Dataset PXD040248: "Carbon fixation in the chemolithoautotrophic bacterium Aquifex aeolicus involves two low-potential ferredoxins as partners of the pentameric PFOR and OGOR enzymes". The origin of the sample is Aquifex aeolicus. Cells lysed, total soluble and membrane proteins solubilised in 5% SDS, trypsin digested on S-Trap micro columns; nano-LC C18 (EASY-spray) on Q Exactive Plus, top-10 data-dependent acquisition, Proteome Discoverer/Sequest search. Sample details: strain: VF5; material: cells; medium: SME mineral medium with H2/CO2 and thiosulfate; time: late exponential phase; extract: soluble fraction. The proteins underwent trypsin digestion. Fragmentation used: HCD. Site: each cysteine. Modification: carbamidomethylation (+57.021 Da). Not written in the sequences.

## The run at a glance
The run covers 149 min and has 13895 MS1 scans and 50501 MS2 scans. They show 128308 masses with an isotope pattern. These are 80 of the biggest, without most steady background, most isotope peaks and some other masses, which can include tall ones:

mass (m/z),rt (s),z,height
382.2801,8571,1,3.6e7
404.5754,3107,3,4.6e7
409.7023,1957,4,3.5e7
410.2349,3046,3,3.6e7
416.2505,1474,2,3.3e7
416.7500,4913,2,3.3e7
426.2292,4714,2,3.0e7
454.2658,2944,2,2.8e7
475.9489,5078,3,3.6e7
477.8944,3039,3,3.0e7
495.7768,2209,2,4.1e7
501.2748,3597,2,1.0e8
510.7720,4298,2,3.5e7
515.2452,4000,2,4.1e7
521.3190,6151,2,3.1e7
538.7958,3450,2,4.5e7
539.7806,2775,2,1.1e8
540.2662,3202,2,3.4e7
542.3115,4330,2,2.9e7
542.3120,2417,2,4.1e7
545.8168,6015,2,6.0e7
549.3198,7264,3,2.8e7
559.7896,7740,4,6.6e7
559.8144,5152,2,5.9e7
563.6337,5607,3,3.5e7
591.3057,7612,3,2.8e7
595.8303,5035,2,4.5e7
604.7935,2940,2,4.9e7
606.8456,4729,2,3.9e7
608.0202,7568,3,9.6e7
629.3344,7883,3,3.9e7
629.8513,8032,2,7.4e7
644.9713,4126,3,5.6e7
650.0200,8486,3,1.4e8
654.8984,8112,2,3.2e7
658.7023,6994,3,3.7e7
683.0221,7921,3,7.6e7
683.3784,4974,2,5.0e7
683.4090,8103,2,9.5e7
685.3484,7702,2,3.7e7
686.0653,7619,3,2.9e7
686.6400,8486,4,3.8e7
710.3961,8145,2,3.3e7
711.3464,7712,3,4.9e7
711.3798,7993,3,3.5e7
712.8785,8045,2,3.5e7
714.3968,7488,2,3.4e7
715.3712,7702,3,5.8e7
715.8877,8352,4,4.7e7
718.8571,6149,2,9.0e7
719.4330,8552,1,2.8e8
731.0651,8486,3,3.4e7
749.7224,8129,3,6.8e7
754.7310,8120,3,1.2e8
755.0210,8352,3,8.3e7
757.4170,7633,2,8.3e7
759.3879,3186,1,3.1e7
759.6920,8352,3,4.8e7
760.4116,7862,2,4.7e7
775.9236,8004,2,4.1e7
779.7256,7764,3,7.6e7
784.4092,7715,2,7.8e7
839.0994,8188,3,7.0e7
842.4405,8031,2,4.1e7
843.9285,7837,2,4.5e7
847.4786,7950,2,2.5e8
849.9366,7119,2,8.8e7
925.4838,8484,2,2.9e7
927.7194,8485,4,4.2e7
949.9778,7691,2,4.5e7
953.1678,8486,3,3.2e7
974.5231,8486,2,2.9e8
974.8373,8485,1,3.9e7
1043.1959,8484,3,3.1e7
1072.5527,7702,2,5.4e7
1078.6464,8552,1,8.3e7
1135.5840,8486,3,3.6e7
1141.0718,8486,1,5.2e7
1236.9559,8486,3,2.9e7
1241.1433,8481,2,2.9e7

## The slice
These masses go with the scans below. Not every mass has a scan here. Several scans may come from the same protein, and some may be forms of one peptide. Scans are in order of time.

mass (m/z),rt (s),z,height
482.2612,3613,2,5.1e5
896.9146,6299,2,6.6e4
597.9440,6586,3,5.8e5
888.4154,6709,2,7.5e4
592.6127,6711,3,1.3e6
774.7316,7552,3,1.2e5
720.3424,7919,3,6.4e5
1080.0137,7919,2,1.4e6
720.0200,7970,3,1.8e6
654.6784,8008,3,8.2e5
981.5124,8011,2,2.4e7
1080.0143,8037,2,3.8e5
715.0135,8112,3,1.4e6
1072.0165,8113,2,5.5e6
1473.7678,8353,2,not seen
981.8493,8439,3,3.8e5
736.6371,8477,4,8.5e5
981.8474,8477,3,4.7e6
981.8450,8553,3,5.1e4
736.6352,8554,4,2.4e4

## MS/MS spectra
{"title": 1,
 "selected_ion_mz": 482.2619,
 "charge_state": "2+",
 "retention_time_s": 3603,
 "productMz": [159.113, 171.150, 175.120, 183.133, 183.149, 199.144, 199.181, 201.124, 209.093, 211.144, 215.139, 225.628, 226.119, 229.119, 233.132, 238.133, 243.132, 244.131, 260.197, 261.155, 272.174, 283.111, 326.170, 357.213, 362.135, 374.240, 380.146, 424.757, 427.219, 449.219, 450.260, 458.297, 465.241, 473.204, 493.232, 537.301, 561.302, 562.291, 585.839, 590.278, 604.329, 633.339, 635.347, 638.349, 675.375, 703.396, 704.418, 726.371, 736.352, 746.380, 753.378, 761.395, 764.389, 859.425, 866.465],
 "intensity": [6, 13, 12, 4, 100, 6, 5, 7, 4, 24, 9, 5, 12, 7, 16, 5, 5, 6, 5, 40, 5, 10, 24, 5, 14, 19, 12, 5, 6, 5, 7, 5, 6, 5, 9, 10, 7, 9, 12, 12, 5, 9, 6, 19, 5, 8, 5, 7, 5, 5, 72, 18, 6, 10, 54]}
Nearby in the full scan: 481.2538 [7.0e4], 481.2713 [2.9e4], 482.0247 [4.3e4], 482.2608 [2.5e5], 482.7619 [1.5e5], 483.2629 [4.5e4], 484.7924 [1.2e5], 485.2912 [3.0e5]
Fragment assignments: 261.155 (y2); 374.240 (y3); 537.301 (y4); 638.349 (y5); 753.378 (y6); 866.465 (y7); 211.144 (b2); 326.170 (b3); 427.219 (b4); 590.278 (b5); 244.131 (y2-17); 357.213 (y3-17); 736.352 (y6-17); 183.149 (a2); 562.291 (a5); 201.124 (internal-LD-28); 229.119 (internal-LD); 362.135 (internal-DTY-18); 380.146 (internal-DTY); 493.232 (internal-LDTY)
Likeliest peptide: PLDTYLNK, near certain, 99%

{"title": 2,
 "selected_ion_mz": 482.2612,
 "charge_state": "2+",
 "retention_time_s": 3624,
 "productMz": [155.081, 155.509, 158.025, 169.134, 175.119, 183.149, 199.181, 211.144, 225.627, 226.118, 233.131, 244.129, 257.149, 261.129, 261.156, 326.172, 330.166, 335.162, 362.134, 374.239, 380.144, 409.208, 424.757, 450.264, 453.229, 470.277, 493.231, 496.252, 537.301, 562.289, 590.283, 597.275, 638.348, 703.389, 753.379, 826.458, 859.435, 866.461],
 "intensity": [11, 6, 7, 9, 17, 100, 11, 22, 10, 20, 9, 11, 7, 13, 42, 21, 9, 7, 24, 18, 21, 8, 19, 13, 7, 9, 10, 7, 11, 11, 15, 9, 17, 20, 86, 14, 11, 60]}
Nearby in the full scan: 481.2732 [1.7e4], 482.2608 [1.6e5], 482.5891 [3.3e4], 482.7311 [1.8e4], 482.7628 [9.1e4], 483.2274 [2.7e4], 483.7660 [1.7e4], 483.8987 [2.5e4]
The same precursor as scan 1 and at about the same time. Shared peaks include scan 1's b3, b5, y2, y3, y4, y5, y6 and y7.
Fragment assignments: 261.156 (y2); 374.239 (y3); 537.301 (y4); 638.348 (y5); 753.379 (y6); 866.461 (y7); 211.144 (b2); 326.172 (b3); 590.283 (b5); 244.129 (y2-17); 409.208 (b4-18); 183.149 (a2); 562.289 (a5); 330.166 (internal-LDT); 362.134 (internal-DTY-18); 380.144 (internal-DTY); 493.231 (internal-LDTY)
Likeliest peptide: PLDTYLNK, near certain, 99%

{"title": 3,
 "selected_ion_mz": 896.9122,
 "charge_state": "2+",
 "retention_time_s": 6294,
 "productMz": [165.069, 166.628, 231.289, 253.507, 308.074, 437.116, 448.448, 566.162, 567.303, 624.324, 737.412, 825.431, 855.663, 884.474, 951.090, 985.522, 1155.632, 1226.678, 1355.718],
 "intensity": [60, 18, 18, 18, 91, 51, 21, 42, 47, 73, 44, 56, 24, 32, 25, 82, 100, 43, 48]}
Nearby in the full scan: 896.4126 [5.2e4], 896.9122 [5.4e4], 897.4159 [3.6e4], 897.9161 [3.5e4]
Fragment assignments: 567.303 (y4); 624.324 (y5); 737.412 (y6); 884.474 (y7); 985.522 (y8); 1155.632 (y10); 1226.678 (y11); 1355.718 (y12); 308.074 (b2); 437.116 (b3); 566.162 (b4)
Likeliest peptide: M[Oxidation]CEEAGITFIGPHWK picked at isotope +1, near certain, 99%

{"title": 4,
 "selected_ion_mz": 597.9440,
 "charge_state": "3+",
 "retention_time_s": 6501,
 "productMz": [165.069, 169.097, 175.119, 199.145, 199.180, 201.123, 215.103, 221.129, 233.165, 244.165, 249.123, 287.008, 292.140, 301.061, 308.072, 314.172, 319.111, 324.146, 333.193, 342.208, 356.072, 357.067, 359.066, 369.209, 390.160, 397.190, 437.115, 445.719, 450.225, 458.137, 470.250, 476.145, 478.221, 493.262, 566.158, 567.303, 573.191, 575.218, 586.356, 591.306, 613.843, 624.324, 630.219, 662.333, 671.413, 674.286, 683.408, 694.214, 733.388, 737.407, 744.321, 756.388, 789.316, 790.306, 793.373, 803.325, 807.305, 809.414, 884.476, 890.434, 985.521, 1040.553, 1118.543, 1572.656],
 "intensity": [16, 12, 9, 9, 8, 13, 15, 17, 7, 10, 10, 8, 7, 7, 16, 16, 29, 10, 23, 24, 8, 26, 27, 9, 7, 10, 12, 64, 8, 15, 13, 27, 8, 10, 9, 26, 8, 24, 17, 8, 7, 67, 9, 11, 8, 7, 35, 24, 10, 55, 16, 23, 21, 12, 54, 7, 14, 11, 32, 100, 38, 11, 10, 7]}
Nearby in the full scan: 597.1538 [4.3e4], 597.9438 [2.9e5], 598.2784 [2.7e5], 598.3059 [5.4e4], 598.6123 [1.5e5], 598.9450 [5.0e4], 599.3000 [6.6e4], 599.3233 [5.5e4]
Fragment assignments: 333.193 (y2); 470.250 (y3); 567.303 (y4); 624.324 (y5); 737.407 (y6); 369.209 (y6(2+)); 884.476 (y7); 985.521 (y8); 493.262 (y8(2+)); 613.843 (y11(2+)); 308.072 (b2); 437.115 (b3); 566.158 (b4); 694.214 (b6); 807.305 (b7); 630.219 (b6-64); 292.140 (internal-GPH); 478.221 (internal-GPHW)
Likeliest peptide: M[Oxidation]CEEAGITFIGPHWK, near certain, 99%

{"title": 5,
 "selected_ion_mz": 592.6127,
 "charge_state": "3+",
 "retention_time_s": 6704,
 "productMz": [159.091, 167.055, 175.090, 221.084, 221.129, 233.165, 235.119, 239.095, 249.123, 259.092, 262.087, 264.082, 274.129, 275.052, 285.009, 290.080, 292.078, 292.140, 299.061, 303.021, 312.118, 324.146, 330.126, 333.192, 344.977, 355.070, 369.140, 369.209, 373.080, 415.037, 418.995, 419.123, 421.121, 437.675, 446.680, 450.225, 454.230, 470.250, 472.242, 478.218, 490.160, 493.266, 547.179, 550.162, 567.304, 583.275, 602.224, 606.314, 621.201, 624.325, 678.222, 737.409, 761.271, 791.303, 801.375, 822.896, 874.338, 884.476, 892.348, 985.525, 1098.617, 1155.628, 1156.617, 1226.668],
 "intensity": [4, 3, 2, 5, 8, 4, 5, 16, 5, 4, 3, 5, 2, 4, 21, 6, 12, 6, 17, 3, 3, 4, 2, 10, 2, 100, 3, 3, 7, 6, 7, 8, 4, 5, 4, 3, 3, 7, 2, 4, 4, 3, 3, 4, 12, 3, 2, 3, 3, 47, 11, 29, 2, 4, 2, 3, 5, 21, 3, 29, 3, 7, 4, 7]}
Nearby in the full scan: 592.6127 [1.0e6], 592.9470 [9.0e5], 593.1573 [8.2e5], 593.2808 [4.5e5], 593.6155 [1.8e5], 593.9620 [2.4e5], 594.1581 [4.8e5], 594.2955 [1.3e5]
Relative to scan 4, the neutral mass is about 15.99 Da lighter. The peaks in common include scan 4's y3, y4, y5, y6, y6(2+), y7, y8 and y8(2+). Shifted by that mass: that scan's b2 to 292.078, b3 to 421.121, b4 to 550.162, b6 to 678.222, b7 to 791.303.
Fragment assignments: 333.192 (y2); 470.250 (y3); 567.304 (y4); 624.325 (y5); 737.409 (y6); 369.209 (y6(2+)); 884.476 (y7); 985.525 (y8); 493.266 (y8(2+)); 1098.617 (y9); 1155.628 (y10); 1226.668 (y11); 822.896 (y14(2+)); 292.078 (b2); 421.121 (b3); 550.162 (b4); 621.201 (b5); 678.222 (b6); 791.303 (b7); 892.348 (b8); 874.338 (b8-18); 264.082 (a2); 221.129 (internal-TF-28); 235.119 (internal-PH); 249.123 (internal-TF); 259.092 (internal-EE); 262.087 (internal-CE-28); 290.080 (internal-CE); 292.140 (internal-GPH); 324.146 (internal-HW); 419.123 (internal-CEE); 478.218 (internal-GPHW); 490.160 (internal-CEEA); 159.091 (Imm-W)
Likeliest peptide: MCEEAGITFIGPHWK, near certain, 99%

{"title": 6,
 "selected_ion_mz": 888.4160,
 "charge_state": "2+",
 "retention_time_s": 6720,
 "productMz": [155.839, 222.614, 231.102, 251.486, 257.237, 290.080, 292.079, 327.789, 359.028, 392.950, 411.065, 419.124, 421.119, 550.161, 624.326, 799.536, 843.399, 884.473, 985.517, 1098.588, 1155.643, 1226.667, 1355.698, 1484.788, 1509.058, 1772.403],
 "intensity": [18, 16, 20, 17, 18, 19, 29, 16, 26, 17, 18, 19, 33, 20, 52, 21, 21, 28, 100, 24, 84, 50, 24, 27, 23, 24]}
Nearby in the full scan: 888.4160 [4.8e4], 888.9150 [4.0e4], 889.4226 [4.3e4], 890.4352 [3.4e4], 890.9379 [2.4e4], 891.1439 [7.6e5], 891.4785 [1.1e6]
The same neutral mass as scan 5, at another charge and at about the same time. Recurring here: scan 5's b2, b3, b4, y5, y7, y8, y10 and y11.
Fragment assignments: 624.326 (y5); 884.473 (y7); 985.517 (y8); 1098.588 (y9); 1155.643 (y10); 1226.667 (y11); 1355.698 (y12); 292.079 (b2); 421.119 (b3); 550.161 (b4); 290.080 (internal-CE); 419.124 (internal-CEE)
Likeliest peptide: MCEEAGITFIGPHWK, near certain, 99%

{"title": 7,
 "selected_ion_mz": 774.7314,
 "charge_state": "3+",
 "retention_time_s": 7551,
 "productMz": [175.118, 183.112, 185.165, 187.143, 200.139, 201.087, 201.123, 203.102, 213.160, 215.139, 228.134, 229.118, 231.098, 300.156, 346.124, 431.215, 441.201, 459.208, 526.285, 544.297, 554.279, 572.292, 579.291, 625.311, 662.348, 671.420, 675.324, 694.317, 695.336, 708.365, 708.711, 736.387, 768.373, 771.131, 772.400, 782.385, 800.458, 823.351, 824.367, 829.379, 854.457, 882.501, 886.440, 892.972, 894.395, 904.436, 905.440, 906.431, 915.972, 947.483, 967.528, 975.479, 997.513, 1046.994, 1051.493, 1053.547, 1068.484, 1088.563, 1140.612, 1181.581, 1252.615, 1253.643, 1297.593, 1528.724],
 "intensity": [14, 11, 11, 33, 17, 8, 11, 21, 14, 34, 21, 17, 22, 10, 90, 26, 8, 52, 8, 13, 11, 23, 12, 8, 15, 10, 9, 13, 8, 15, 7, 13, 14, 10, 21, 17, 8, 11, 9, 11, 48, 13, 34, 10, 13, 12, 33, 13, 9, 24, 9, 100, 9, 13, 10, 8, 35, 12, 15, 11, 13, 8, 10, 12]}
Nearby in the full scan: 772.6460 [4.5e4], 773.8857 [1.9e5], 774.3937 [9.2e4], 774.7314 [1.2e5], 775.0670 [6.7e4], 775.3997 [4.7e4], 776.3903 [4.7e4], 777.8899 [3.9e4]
Fragment assignments: 175.118 (y1); 662.348 (y6); 905.440 (y8); 1068.484 (y9); 1181.581 (y10); 1252.615 (y11); 772.400 (b7); 1140.612 (b11); 526.285 (b10-18(2+))
Likeliest peptide: ACKELGIPTVAIYNEVESTAR picked at isotope +1, very likely, 90%

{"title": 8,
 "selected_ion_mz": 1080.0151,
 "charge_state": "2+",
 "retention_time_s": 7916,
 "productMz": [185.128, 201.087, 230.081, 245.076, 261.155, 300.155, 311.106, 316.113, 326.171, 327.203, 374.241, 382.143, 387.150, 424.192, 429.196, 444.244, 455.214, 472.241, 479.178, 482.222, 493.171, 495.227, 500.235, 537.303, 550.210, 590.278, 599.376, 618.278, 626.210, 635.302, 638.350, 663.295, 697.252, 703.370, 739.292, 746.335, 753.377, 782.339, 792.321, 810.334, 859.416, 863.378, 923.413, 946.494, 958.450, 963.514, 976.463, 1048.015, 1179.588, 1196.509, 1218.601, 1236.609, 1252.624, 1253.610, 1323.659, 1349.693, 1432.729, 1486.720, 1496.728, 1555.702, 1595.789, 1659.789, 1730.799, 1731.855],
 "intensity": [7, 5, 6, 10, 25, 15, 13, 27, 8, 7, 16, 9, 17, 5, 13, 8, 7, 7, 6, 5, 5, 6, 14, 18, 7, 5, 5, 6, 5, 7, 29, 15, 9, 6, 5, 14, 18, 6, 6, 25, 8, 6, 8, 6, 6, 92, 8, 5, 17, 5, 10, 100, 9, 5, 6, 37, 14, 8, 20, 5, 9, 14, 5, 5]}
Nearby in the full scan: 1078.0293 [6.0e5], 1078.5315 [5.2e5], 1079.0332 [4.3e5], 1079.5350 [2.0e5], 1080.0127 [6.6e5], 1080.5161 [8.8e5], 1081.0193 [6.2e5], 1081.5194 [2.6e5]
Against scan 1, this peptide measures about 1195.51 Da heavier. Recurring here: that scan's y2, y3, y4, y5 and y6.
Fragment assignments: 261.155 (y2); 374.241 (y3); 537.303 (y4); 638.350 (y5); 753.377 (y6); 963.514 (y8); 1179.588 (y10); 1236.609 (y11); 1349.693 (y12); 1496.728 (y13); 1659.789 (y14); 185.128 (b2); 300.155 (b3); 429.196 (b4); 500.235 (b5); 663.295 (b6); 810.334 (b7); 923.413 (b8); 1196.509 (b11); 946.494 (y8-17); 1218.601 (y11-18); 1432.729 (y13-64); 1595.789 (y14-64); 482.222 (b5-18); 746.335 (b7-64); 792.321 (b7-18); 859.416 (b8-64); 472.241 (a5); 635.302 (a6); 782.339 (a7); 1048.015 (parent-64(2+)); 201.087 (internal-EA); 245.076 (internal-DE); 311.106 (internal-YM[Oxidation]); 316.113 (internal-ADE); 326.171 (internal-DPL); 382.143 (internal-AYM[Oxidation]); 387.150 (internal-ADEA); 424.192 (internal-YM[Oxidation]I); 479.178 (internal-DEAY); 495.227 (internal-AYM[Oxidation]I); 590.278 (internal-PLDTY); 703.370 (internal-PLDTYL)
Likeliest peptide: LADEAYM[Oxidation]IGTDPLDTYLNK, near certain, 99%
Another precursor seems to contribute: ENTDDVYAGVEFFAGTPEAK, 2+, precursor 1080.49. Ions: 444.244 (y4); 1252.624 (y12); 1323.659 (y13); 1486.720 (y14)

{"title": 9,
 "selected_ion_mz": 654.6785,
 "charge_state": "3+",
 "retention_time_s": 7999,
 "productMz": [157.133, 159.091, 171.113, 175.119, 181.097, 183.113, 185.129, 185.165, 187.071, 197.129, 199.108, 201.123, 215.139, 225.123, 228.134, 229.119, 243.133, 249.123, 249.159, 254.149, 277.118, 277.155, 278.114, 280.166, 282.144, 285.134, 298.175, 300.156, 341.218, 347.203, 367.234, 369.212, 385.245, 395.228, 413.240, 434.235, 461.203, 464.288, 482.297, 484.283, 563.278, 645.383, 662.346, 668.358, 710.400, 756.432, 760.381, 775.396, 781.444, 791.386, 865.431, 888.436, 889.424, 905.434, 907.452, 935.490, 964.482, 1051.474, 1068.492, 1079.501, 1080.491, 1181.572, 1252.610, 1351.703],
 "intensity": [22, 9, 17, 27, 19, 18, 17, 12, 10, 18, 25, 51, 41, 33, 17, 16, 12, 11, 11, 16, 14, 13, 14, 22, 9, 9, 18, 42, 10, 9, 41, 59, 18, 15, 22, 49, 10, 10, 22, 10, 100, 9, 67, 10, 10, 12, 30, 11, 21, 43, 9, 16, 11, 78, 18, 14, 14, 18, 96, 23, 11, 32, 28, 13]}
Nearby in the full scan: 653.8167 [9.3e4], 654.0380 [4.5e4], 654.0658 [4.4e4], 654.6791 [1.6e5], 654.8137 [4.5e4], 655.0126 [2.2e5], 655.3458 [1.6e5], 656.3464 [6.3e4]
Fragment assignments: 175.119 (y1); 347.203 (y3); 434.235 (y4); 563.278 (y5); 282.144 (y5(2+)); 662.346 (y6); 791.386 (y7); 905.434 (y8); 1068.492 (y9); 1181.572 (y10); 1252.610 (y11); 775.396 (y14(2+)); 243.133 (b2); 300.156 (b3); 413.240 (b4); 710.400 (b7); 781.444 (b8); 1051.474 (y9-17); 225.123 (b2-18); 395.228 (b4-18); 215.139 (a2); 385.245 (a4); 157.133 (internal-AI-28); 171.113 (internal-LG); 181.097 (internal-PT-18); 183.113 (internal-TV-18); 185.129 (internal-AI); 199.108 (internal-PT); 201.123 (internal-TV); 229.119 (internal-EV); 249.159 (internal-IY-28); 277.155 (internal-IY); 278.114 (internal-YN); 280.166 (internal-PTV-18); 298.175 (internal-PTV); 369.212 (internal-GIPT); 482.297 (internal-PTVAI)
Likeliest peptide: ELGIPTVAIYNEVESTAR, near certain, 99%

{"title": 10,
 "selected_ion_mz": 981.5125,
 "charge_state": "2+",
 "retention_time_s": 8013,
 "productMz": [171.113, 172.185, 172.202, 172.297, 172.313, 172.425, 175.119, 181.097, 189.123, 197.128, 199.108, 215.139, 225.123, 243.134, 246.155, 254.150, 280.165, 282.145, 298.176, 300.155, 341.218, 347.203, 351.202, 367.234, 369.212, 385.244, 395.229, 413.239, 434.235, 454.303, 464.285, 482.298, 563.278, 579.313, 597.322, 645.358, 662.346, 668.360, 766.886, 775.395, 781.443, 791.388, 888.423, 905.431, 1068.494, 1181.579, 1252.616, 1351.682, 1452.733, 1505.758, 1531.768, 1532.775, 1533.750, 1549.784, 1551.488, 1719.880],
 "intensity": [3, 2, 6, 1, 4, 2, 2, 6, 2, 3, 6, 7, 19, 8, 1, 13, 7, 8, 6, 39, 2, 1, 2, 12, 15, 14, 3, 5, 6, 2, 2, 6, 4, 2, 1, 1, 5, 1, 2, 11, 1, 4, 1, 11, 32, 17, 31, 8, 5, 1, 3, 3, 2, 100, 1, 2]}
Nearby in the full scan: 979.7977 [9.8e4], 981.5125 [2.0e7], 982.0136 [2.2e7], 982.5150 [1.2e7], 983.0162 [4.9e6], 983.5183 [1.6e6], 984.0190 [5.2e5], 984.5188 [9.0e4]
Same neutral mass as scan 9, at another charge and at about the same time. Recurring here: that scan's y5, y6, y7, y8, y9, y10, y11 and y14(2+).
Fragment assignments: 175.119 (y1); 246.155 (y2); 347.203 (y3); 434.235 (y4); 563.278 (y5); 662.346 (y6); 791.388 (y7); 905.431 (y8); 1068.494 (y9); 1181.579 (y10); 1252.616 (y11); 1351.682 (y12); 1452.733 (y13); 1549.784 (y14); 775.395 (y14(2+)); 1719.880 (y16); 243.134 (b2); 300.155 (b3); 413.239 (b4); 781.443 (b8); 1531.768 (y14-18); 766.886 (y14-17(2+)); 225.123 (b2-18); 282.145 (b3-18); 395.229 (b4-18); 215.139 (a2); 385.244 (a4); 171.113 (internal-LG); 181.097 (internal-PT-18); 199.108 (internal-PT); 280.165 (internal-PTV-18); 298.176 (internal-PTV); 369.212 (internal-GIPT); 482.298 (internal-PTVAI); 645.358 (internal-PTVAIY); 1532.775 (y14-18+i)
Likeliest peptide: ELGIPTVAIYNEVESTAR, near certain, 99%

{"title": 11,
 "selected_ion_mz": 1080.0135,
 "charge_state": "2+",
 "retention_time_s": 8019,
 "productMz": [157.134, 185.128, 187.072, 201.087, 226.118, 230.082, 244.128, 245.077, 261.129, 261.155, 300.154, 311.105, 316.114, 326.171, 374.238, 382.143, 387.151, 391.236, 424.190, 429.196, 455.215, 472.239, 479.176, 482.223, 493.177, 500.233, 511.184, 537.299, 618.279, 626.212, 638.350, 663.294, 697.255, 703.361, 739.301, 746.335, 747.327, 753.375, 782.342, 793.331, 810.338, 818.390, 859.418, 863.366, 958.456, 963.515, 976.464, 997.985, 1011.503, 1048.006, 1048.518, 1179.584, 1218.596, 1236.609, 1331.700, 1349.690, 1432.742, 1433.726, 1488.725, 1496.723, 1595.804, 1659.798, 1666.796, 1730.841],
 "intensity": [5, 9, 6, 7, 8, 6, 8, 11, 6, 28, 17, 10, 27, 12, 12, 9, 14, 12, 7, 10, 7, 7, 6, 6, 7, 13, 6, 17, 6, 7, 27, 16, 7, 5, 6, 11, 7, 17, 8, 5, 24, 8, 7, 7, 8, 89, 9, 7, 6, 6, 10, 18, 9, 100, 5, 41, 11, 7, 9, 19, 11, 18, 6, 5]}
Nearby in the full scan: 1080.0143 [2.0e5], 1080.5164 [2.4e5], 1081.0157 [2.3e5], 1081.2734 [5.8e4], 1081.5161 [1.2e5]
Same precursor as scan 8, but 2 min later. Shared peaks include that scan's y5, y6, y8, y10, y11, y12, y13 and y14.
Fragment assignments: 261.155 (y2); 374.238 (y3); 537.299 (y4); 638.350 (y5); 753.375 (y6); 963.515 (y8); 1179.584 (y10); 1236.609 (y11); 1349.690 (y12); 1496.723 (y13); 1659.798 (y14); 185.128 (b2); 300.154 (b3); 429.196 (b4); 500.233 (b5); 663.294 (b6); 810.338 (b7); 244.128 (y2-17); 1218.596 (y11-18); 482.223 (b5-18); 746.335 (b7-64); 859.418 (b8-64); 157.134 (a2); 472.239 (a5); 1048.006 (parent-64(2+)); 187.072 (internal-AD); 201.087 (internal-EA); 245.077 (internal-DE); 311.105 (internal-YM[Oxidation]); 316.114 (internal-ADE); 326.171 (internal-DPL); 382.143 (internal-AYM[Oxidation]); 387.151 (internal-ADEA); 424.190 (internal-YM[Oxidation]I); 479.176 (internal-DEAY); 511.184 (internal-EAYM[Oxidation]); 703.361 (internal-PLDTYL)
Likeliest peptide: LADEAYM[Oxidation]IGTDPLDTYLNK, near certain, 99%

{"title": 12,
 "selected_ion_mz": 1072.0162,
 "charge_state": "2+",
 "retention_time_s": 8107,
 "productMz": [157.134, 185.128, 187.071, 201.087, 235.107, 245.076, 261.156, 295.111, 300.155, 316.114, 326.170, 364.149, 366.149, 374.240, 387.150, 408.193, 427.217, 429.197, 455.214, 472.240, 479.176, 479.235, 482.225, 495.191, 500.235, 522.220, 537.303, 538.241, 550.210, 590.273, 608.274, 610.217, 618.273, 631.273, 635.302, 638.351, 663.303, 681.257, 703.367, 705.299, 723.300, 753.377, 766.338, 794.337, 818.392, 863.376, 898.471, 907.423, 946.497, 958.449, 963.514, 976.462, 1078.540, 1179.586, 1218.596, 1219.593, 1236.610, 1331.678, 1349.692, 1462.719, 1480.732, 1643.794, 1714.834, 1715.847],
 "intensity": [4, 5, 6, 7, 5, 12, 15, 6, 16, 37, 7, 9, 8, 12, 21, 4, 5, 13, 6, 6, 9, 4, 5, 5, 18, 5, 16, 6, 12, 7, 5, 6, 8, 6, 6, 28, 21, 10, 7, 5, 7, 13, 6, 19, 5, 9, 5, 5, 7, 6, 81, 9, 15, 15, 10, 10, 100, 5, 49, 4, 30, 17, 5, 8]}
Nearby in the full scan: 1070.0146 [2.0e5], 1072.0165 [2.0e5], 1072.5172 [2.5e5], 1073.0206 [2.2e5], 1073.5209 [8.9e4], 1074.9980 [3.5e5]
Relative to scan 11, this peptide measures about 15.99 Da lighter. The peaks in common include scan 11's y3, y4, y5, y6, y8, y10, y11 and y12. Shifted by that mass: that scan's b7 to 794.337, y13 to 1480.732, y14 to 1643.794.
Fragment assignments: 261.156 (y2); 374.240 (y3); 537.303 (y4); 638.351 (y5); 753.377 (y6); 963.514 (y8); 1078.540 (y9); 1179.586 (y10); 1236.610 (y11); 1349.692 (y12); 1480.732 (y13); 1643.794 (y14); 1714.834 (y15); 185.128 (b2); 300.155 (b3); 429.197 (b4); 500.235 (b5); 663.303 (b6); 794.337 (b7); 907.423 (b8); 1218.596 (y11-18); 1219.593 (y11-17); 1331.678 (y12-18); 1462.719 (y13-18); 482.225 (b5-18); 157.134 (a2); 472.240 (a5); 635.302 (a6); 766.338 (a7); 187.071 (internal-AD); 201.087 (internal-EA); 235.107 (internal-AY); 245.076 (internal-DE); 295.111 (internal-YM); 316.114 (internal-ADE); 326.170 (internal-DPL); 364.149 (internal-EAY); 366.149 (internal-AYM); 387.150 (internal-ADEA); 408.193 (internal-YMI); 427.217 (internal-TDPL); 479.176 (internal-DEAY); 479.235 (internal-AYMI); 495.191 (internal-EAYM); 703.367 (internal-PLDTYL); 1715.847 (y15+i)
Likeliest peptide: LADEAYMIGTDPLDTYLNK, near certain, 99%

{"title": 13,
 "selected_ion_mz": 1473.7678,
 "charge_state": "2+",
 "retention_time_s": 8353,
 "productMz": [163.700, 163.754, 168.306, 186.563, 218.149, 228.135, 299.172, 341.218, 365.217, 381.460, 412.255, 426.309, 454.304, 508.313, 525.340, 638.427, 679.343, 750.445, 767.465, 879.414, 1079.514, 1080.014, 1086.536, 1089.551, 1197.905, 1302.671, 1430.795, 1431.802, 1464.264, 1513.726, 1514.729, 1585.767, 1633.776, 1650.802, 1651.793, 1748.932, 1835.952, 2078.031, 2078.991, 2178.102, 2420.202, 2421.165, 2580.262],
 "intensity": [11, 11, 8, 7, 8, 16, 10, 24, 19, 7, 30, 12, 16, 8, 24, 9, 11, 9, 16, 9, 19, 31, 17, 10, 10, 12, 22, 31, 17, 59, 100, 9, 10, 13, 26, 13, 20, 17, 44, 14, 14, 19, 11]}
Fragment assignments: 218.149 (y2); 365.217 (y3); 679.343 (y6); 879.414 (y8); 1513.726 (y14); 1650.802 (y15); 2078.031 (y20); 341.218 (b3); 454.304 (b4); 525.340 (b5); 638.427 (b6); 767.465 (b7); 1430.795 (b14); 1633.776 (y15-17); 1080.014 (y21-18(2+)); 508.313 (b5-17); 750.445 (b7-17); 426.309 (a4); 228.135 (internal-VGA); 299.172 (internal-NLA); 412.255 (internal-INLA); 1431.802 (b14+i); 1514.729 (y14+i); 1651.793 (y15+i)
Likeliest peptide: IINLALEVGADAIHPGYGFLAENAEFAK picked at isotope +3, very likely, 90%

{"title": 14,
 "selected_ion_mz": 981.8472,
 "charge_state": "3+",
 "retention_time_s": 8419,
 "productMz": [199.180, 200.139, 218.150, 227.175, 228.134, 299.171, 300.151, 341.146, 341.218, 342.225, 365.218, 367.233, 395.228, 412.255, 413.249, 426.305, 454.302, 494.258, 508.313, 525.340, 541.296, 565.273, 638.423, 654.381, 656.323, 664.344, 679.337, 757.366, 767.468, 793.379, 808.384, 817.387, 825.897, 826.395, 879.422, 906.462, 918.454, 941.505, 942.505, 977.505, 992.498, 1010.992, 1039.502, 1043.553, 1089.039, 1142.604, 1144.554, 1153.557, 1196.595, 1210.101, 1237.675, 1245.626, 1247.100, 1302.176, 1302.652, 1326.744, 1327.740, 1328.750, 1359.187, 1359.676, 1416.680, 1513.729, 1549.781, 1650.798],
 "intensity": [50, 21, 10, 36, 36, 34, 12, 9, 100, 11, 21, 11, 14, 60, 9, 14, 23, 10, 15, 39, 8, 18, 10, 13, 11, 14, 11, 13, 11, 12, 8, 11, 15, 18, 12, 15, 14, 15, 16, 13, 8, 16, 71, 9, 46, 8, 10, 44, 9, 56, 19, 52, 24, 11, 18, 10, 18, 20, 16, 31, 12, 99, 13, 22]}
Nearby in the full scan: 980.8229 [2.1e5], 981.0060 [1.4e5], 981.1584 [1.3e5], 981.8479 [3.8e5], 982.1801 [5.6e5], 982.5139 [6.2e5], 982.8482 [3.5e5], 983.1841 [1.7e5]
Fragment assignments: 218.150 (y2); 365.218 (y3); 494.258 (y4); 679.337 (y6); 808.384 (y7); 879.422 (y8); 992.498 (y9); 1196.595 (y11); 1416.680 (y13); 1513.729 (y14); 757.366 (y14(2+)); 1650.798 (y15); 825.897 (y15(2+)); 1010.992 (y19(2+)); 1039.502 (y20(2+)); 1089.039 (y21(2+)); 1153.557 (y22(2+)); 1210.101 (y23(2+)); 1245.626 (y24(2+)); 1359.187 (y26(2+)); 906.462 (y26(3+)); 227.175 (b2); 341.218 (b3); 454.302 (b4); 525.340 (b5); 638.423 (b6); 767.468 (b7); 200.139 (y2-18); 817.387 (y15-17(2+)); 1144.554 (y22-18(2+)); 508.313 (b5-17); 199.180 (a2); 426.305 (a4); 228.134 (internal-IN); 299.171 (internal-NLA); 412.255 (internal-INLA); 826.395 (y15(2+)+i)
Likeliest peptide: IINLALEVGADAIHPGYGFLAENAEFAK, near certain, 99%

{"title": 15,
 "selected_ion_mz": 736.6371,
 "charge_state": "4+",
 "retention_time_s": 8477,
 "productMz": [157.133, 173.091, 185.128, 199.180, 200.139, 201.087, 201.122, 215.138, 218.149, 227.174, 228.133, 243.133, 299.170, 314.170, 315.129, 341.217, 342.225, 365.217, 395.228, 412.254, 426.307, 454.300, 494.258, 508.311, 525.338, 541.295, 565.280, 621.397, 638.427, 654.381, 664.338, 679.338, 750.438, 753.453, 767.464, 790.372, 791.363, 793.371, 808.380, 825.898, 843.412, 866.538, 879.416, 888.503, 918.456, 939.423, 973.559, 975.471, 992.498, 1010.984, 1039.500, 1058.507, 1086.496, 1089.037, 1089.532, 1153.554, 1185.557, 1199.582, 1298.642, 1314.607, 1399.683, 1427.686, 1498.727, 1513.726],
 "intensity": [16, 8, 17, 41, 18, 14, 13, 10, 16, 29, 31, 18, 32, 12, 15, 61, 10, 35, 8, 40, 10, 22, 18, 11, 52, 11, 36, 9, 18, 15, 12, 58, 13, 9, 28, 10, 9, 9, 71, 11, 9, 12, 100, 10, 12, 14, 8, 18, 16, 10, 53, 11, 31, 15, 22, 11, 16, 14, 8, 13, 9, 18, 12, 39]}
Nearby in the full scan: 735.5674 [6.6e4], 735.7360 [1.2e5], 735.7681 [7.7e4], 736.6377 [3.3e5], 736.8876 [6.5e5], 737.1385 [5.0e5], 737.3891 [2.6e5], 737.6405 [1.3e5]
Same neutral mass as scan 14, at another charge. The peaks in common include scan 14's y8, y9, y14, y15(2+), y19(2+), y20(2+), y21(2+) and y22(2+).
Fragment assignments: 218.149 (y2); 365.217 (y3); 494.258 (y4); 679.338 (y6); 808.380 (y7); 879.416 (y8); 992.498 (y9); 1513.726 (y14); 825.898 (y15(2+)); 975.471 (y18(2+)); 1010.984 (y19(2+)); 1039.500 (y20(2+)); 1089.037 (y21(2+)); 1153.554 (y22(2+)); 227.174 (b2); 341.217 (b3); 454.300 (b4); 525.338 (b5); 638.427 (b6); 767.464 (b7); 866.538 (b8); 200.139 (y2-18); 201.122 (y2-17); 790.372 (y7-18); 508.311 (b5-17); 621.397 (b6-17); 750.438 (b7-17); 199.180 (a2); 426.307 (a4); 157.133 (internal-LA-28); 173.091 (internal-AE-28); 185.128 (internal-LA); 201.087 (internal-AE); 215.138 (internal-LE-28); 228.133 (internal-IN); 243.133 (internal-LE); 299.170 (internal-NLA); 314.170 (internal-ALE); 315.129 (internal-AEN); 412.254 (internal-INLA); 1089.532 (y21(2+)+i)
Likeliest peptide: IINLALEVGADAIHPGYGFLAENAEFAK, near certain, 99%

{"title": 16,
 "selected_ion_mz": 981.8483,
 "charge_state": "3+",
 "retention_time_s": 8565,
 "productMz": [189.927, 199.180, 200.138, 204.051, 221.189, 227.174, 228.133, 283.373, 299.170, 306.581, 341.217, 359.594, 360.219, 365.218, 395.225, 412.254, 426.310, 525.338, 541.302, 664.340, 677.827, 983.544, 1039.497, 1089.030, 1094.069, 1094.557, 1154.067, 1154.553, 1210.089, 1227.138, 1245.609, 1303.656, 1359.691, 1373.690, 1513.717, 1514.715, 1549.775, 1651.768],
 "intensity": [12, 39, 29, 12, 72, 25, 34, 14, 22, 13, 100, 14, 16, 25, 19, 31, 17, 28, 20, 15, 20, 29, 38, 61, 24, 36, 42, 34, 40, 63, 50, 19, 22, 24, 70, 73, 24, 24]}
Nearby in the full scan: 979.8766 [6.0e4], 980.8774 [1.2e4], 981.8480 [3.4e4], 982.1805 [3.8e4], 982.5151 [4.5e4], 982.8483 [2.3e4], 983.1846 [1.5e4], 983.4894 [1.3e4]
The same precursor as scan 14, but 2 min later. Recurring here: scan 14's b3, b5, y3, y14, y20(2+), y21(2+), y23(2+) and y24(2+).
Fragment assignments: 365.218 (y3); 1513.717 (y14); 1039.497 (y20(2+)); 1089.030 (y21(2+)); 1210.089 (y23(2+)); 1245.609 (y24(2+)); 227.174 (b2); 341.217 (b3); 525.338 (b5); 200.138 (y2-18); 199.180 (a2); 228.133 (internal-VGA); 299.170 (internal-NLA); 412.254 (internal-INLA); 1514.715 (y14+i)
Likeliest peptide: IINLALEVGADAIHPGYGFLAENAEFAK, very likely, 90%

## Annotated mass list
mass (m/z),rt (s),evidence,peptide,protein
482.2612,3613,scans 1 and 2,PLDTYLNK,pycB
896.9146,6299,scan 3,M[Oxidation]CEEAGITFIGPHWK picked at isotope +1,pycB
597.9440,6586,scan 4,M[Oxidation]CEEAGITFIGPHWK,pycB
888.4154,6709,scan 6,MCEEAGITFIGPHWK,pycB
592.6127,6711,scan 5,MCEEAGITFIGPHWK,pycB
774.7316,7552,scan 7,ACKELGIPTVAIYNEVESTAR picked at isotope +1,pycB
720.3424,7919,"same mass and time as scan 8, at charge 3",LADEAYM[Oxidation]IGTDPLDTYLNK,pycB
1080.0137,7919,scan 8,LADEAYM[Oxidation]IGTDPLDTYLNK,pycB
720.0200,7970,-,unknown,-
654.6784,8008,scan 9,ELGIPTVAIYNEVESTAR,pycB
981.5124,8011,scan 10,ELGIPTVAIYNEVESTAR,pycB
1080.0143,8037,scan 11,LADEAYM[Oxidation]IGTDPLDTYLNK,pycB
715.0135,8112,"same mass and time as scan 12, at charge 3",LADEAYMIGTDPLDTYLNK,pycB
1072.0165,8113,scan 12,LADEAYMIGTDPLDTYLNK,pycB
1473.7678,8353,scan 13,IINLALEVGADAIHPGYGFLAENAEFAK picked at isotope +3,pycB
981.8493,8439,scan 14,IINLALEVGADAIHPGYGFLAENAEFAK,pycB
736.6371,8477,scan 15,IINLALEVGADAIHPGYGFLAENAEFAK,pycB
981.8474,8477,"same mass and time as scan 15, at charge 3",IINLALEVGADAIHPGYGFLAENAEFAK,pycB
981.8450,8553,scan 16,IINLALEVGADAIHPGYGFLAENAEFAK,pycB
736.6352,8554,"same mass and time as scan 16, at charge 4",IINLALEVGADAIHPGYGFLAENAEFAK,pycB

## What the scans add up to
- Scans 1, 2, 3, 4, 5, 6, 7, 8, 9, 10, 11, 12, 13, 14, 15 and 16: 6 peptides of Pyruvate carboxylase n-terminal domain (pycB, O67483). These scans cover residues 20-40, 44-62 and 65-107 of its 472 residues.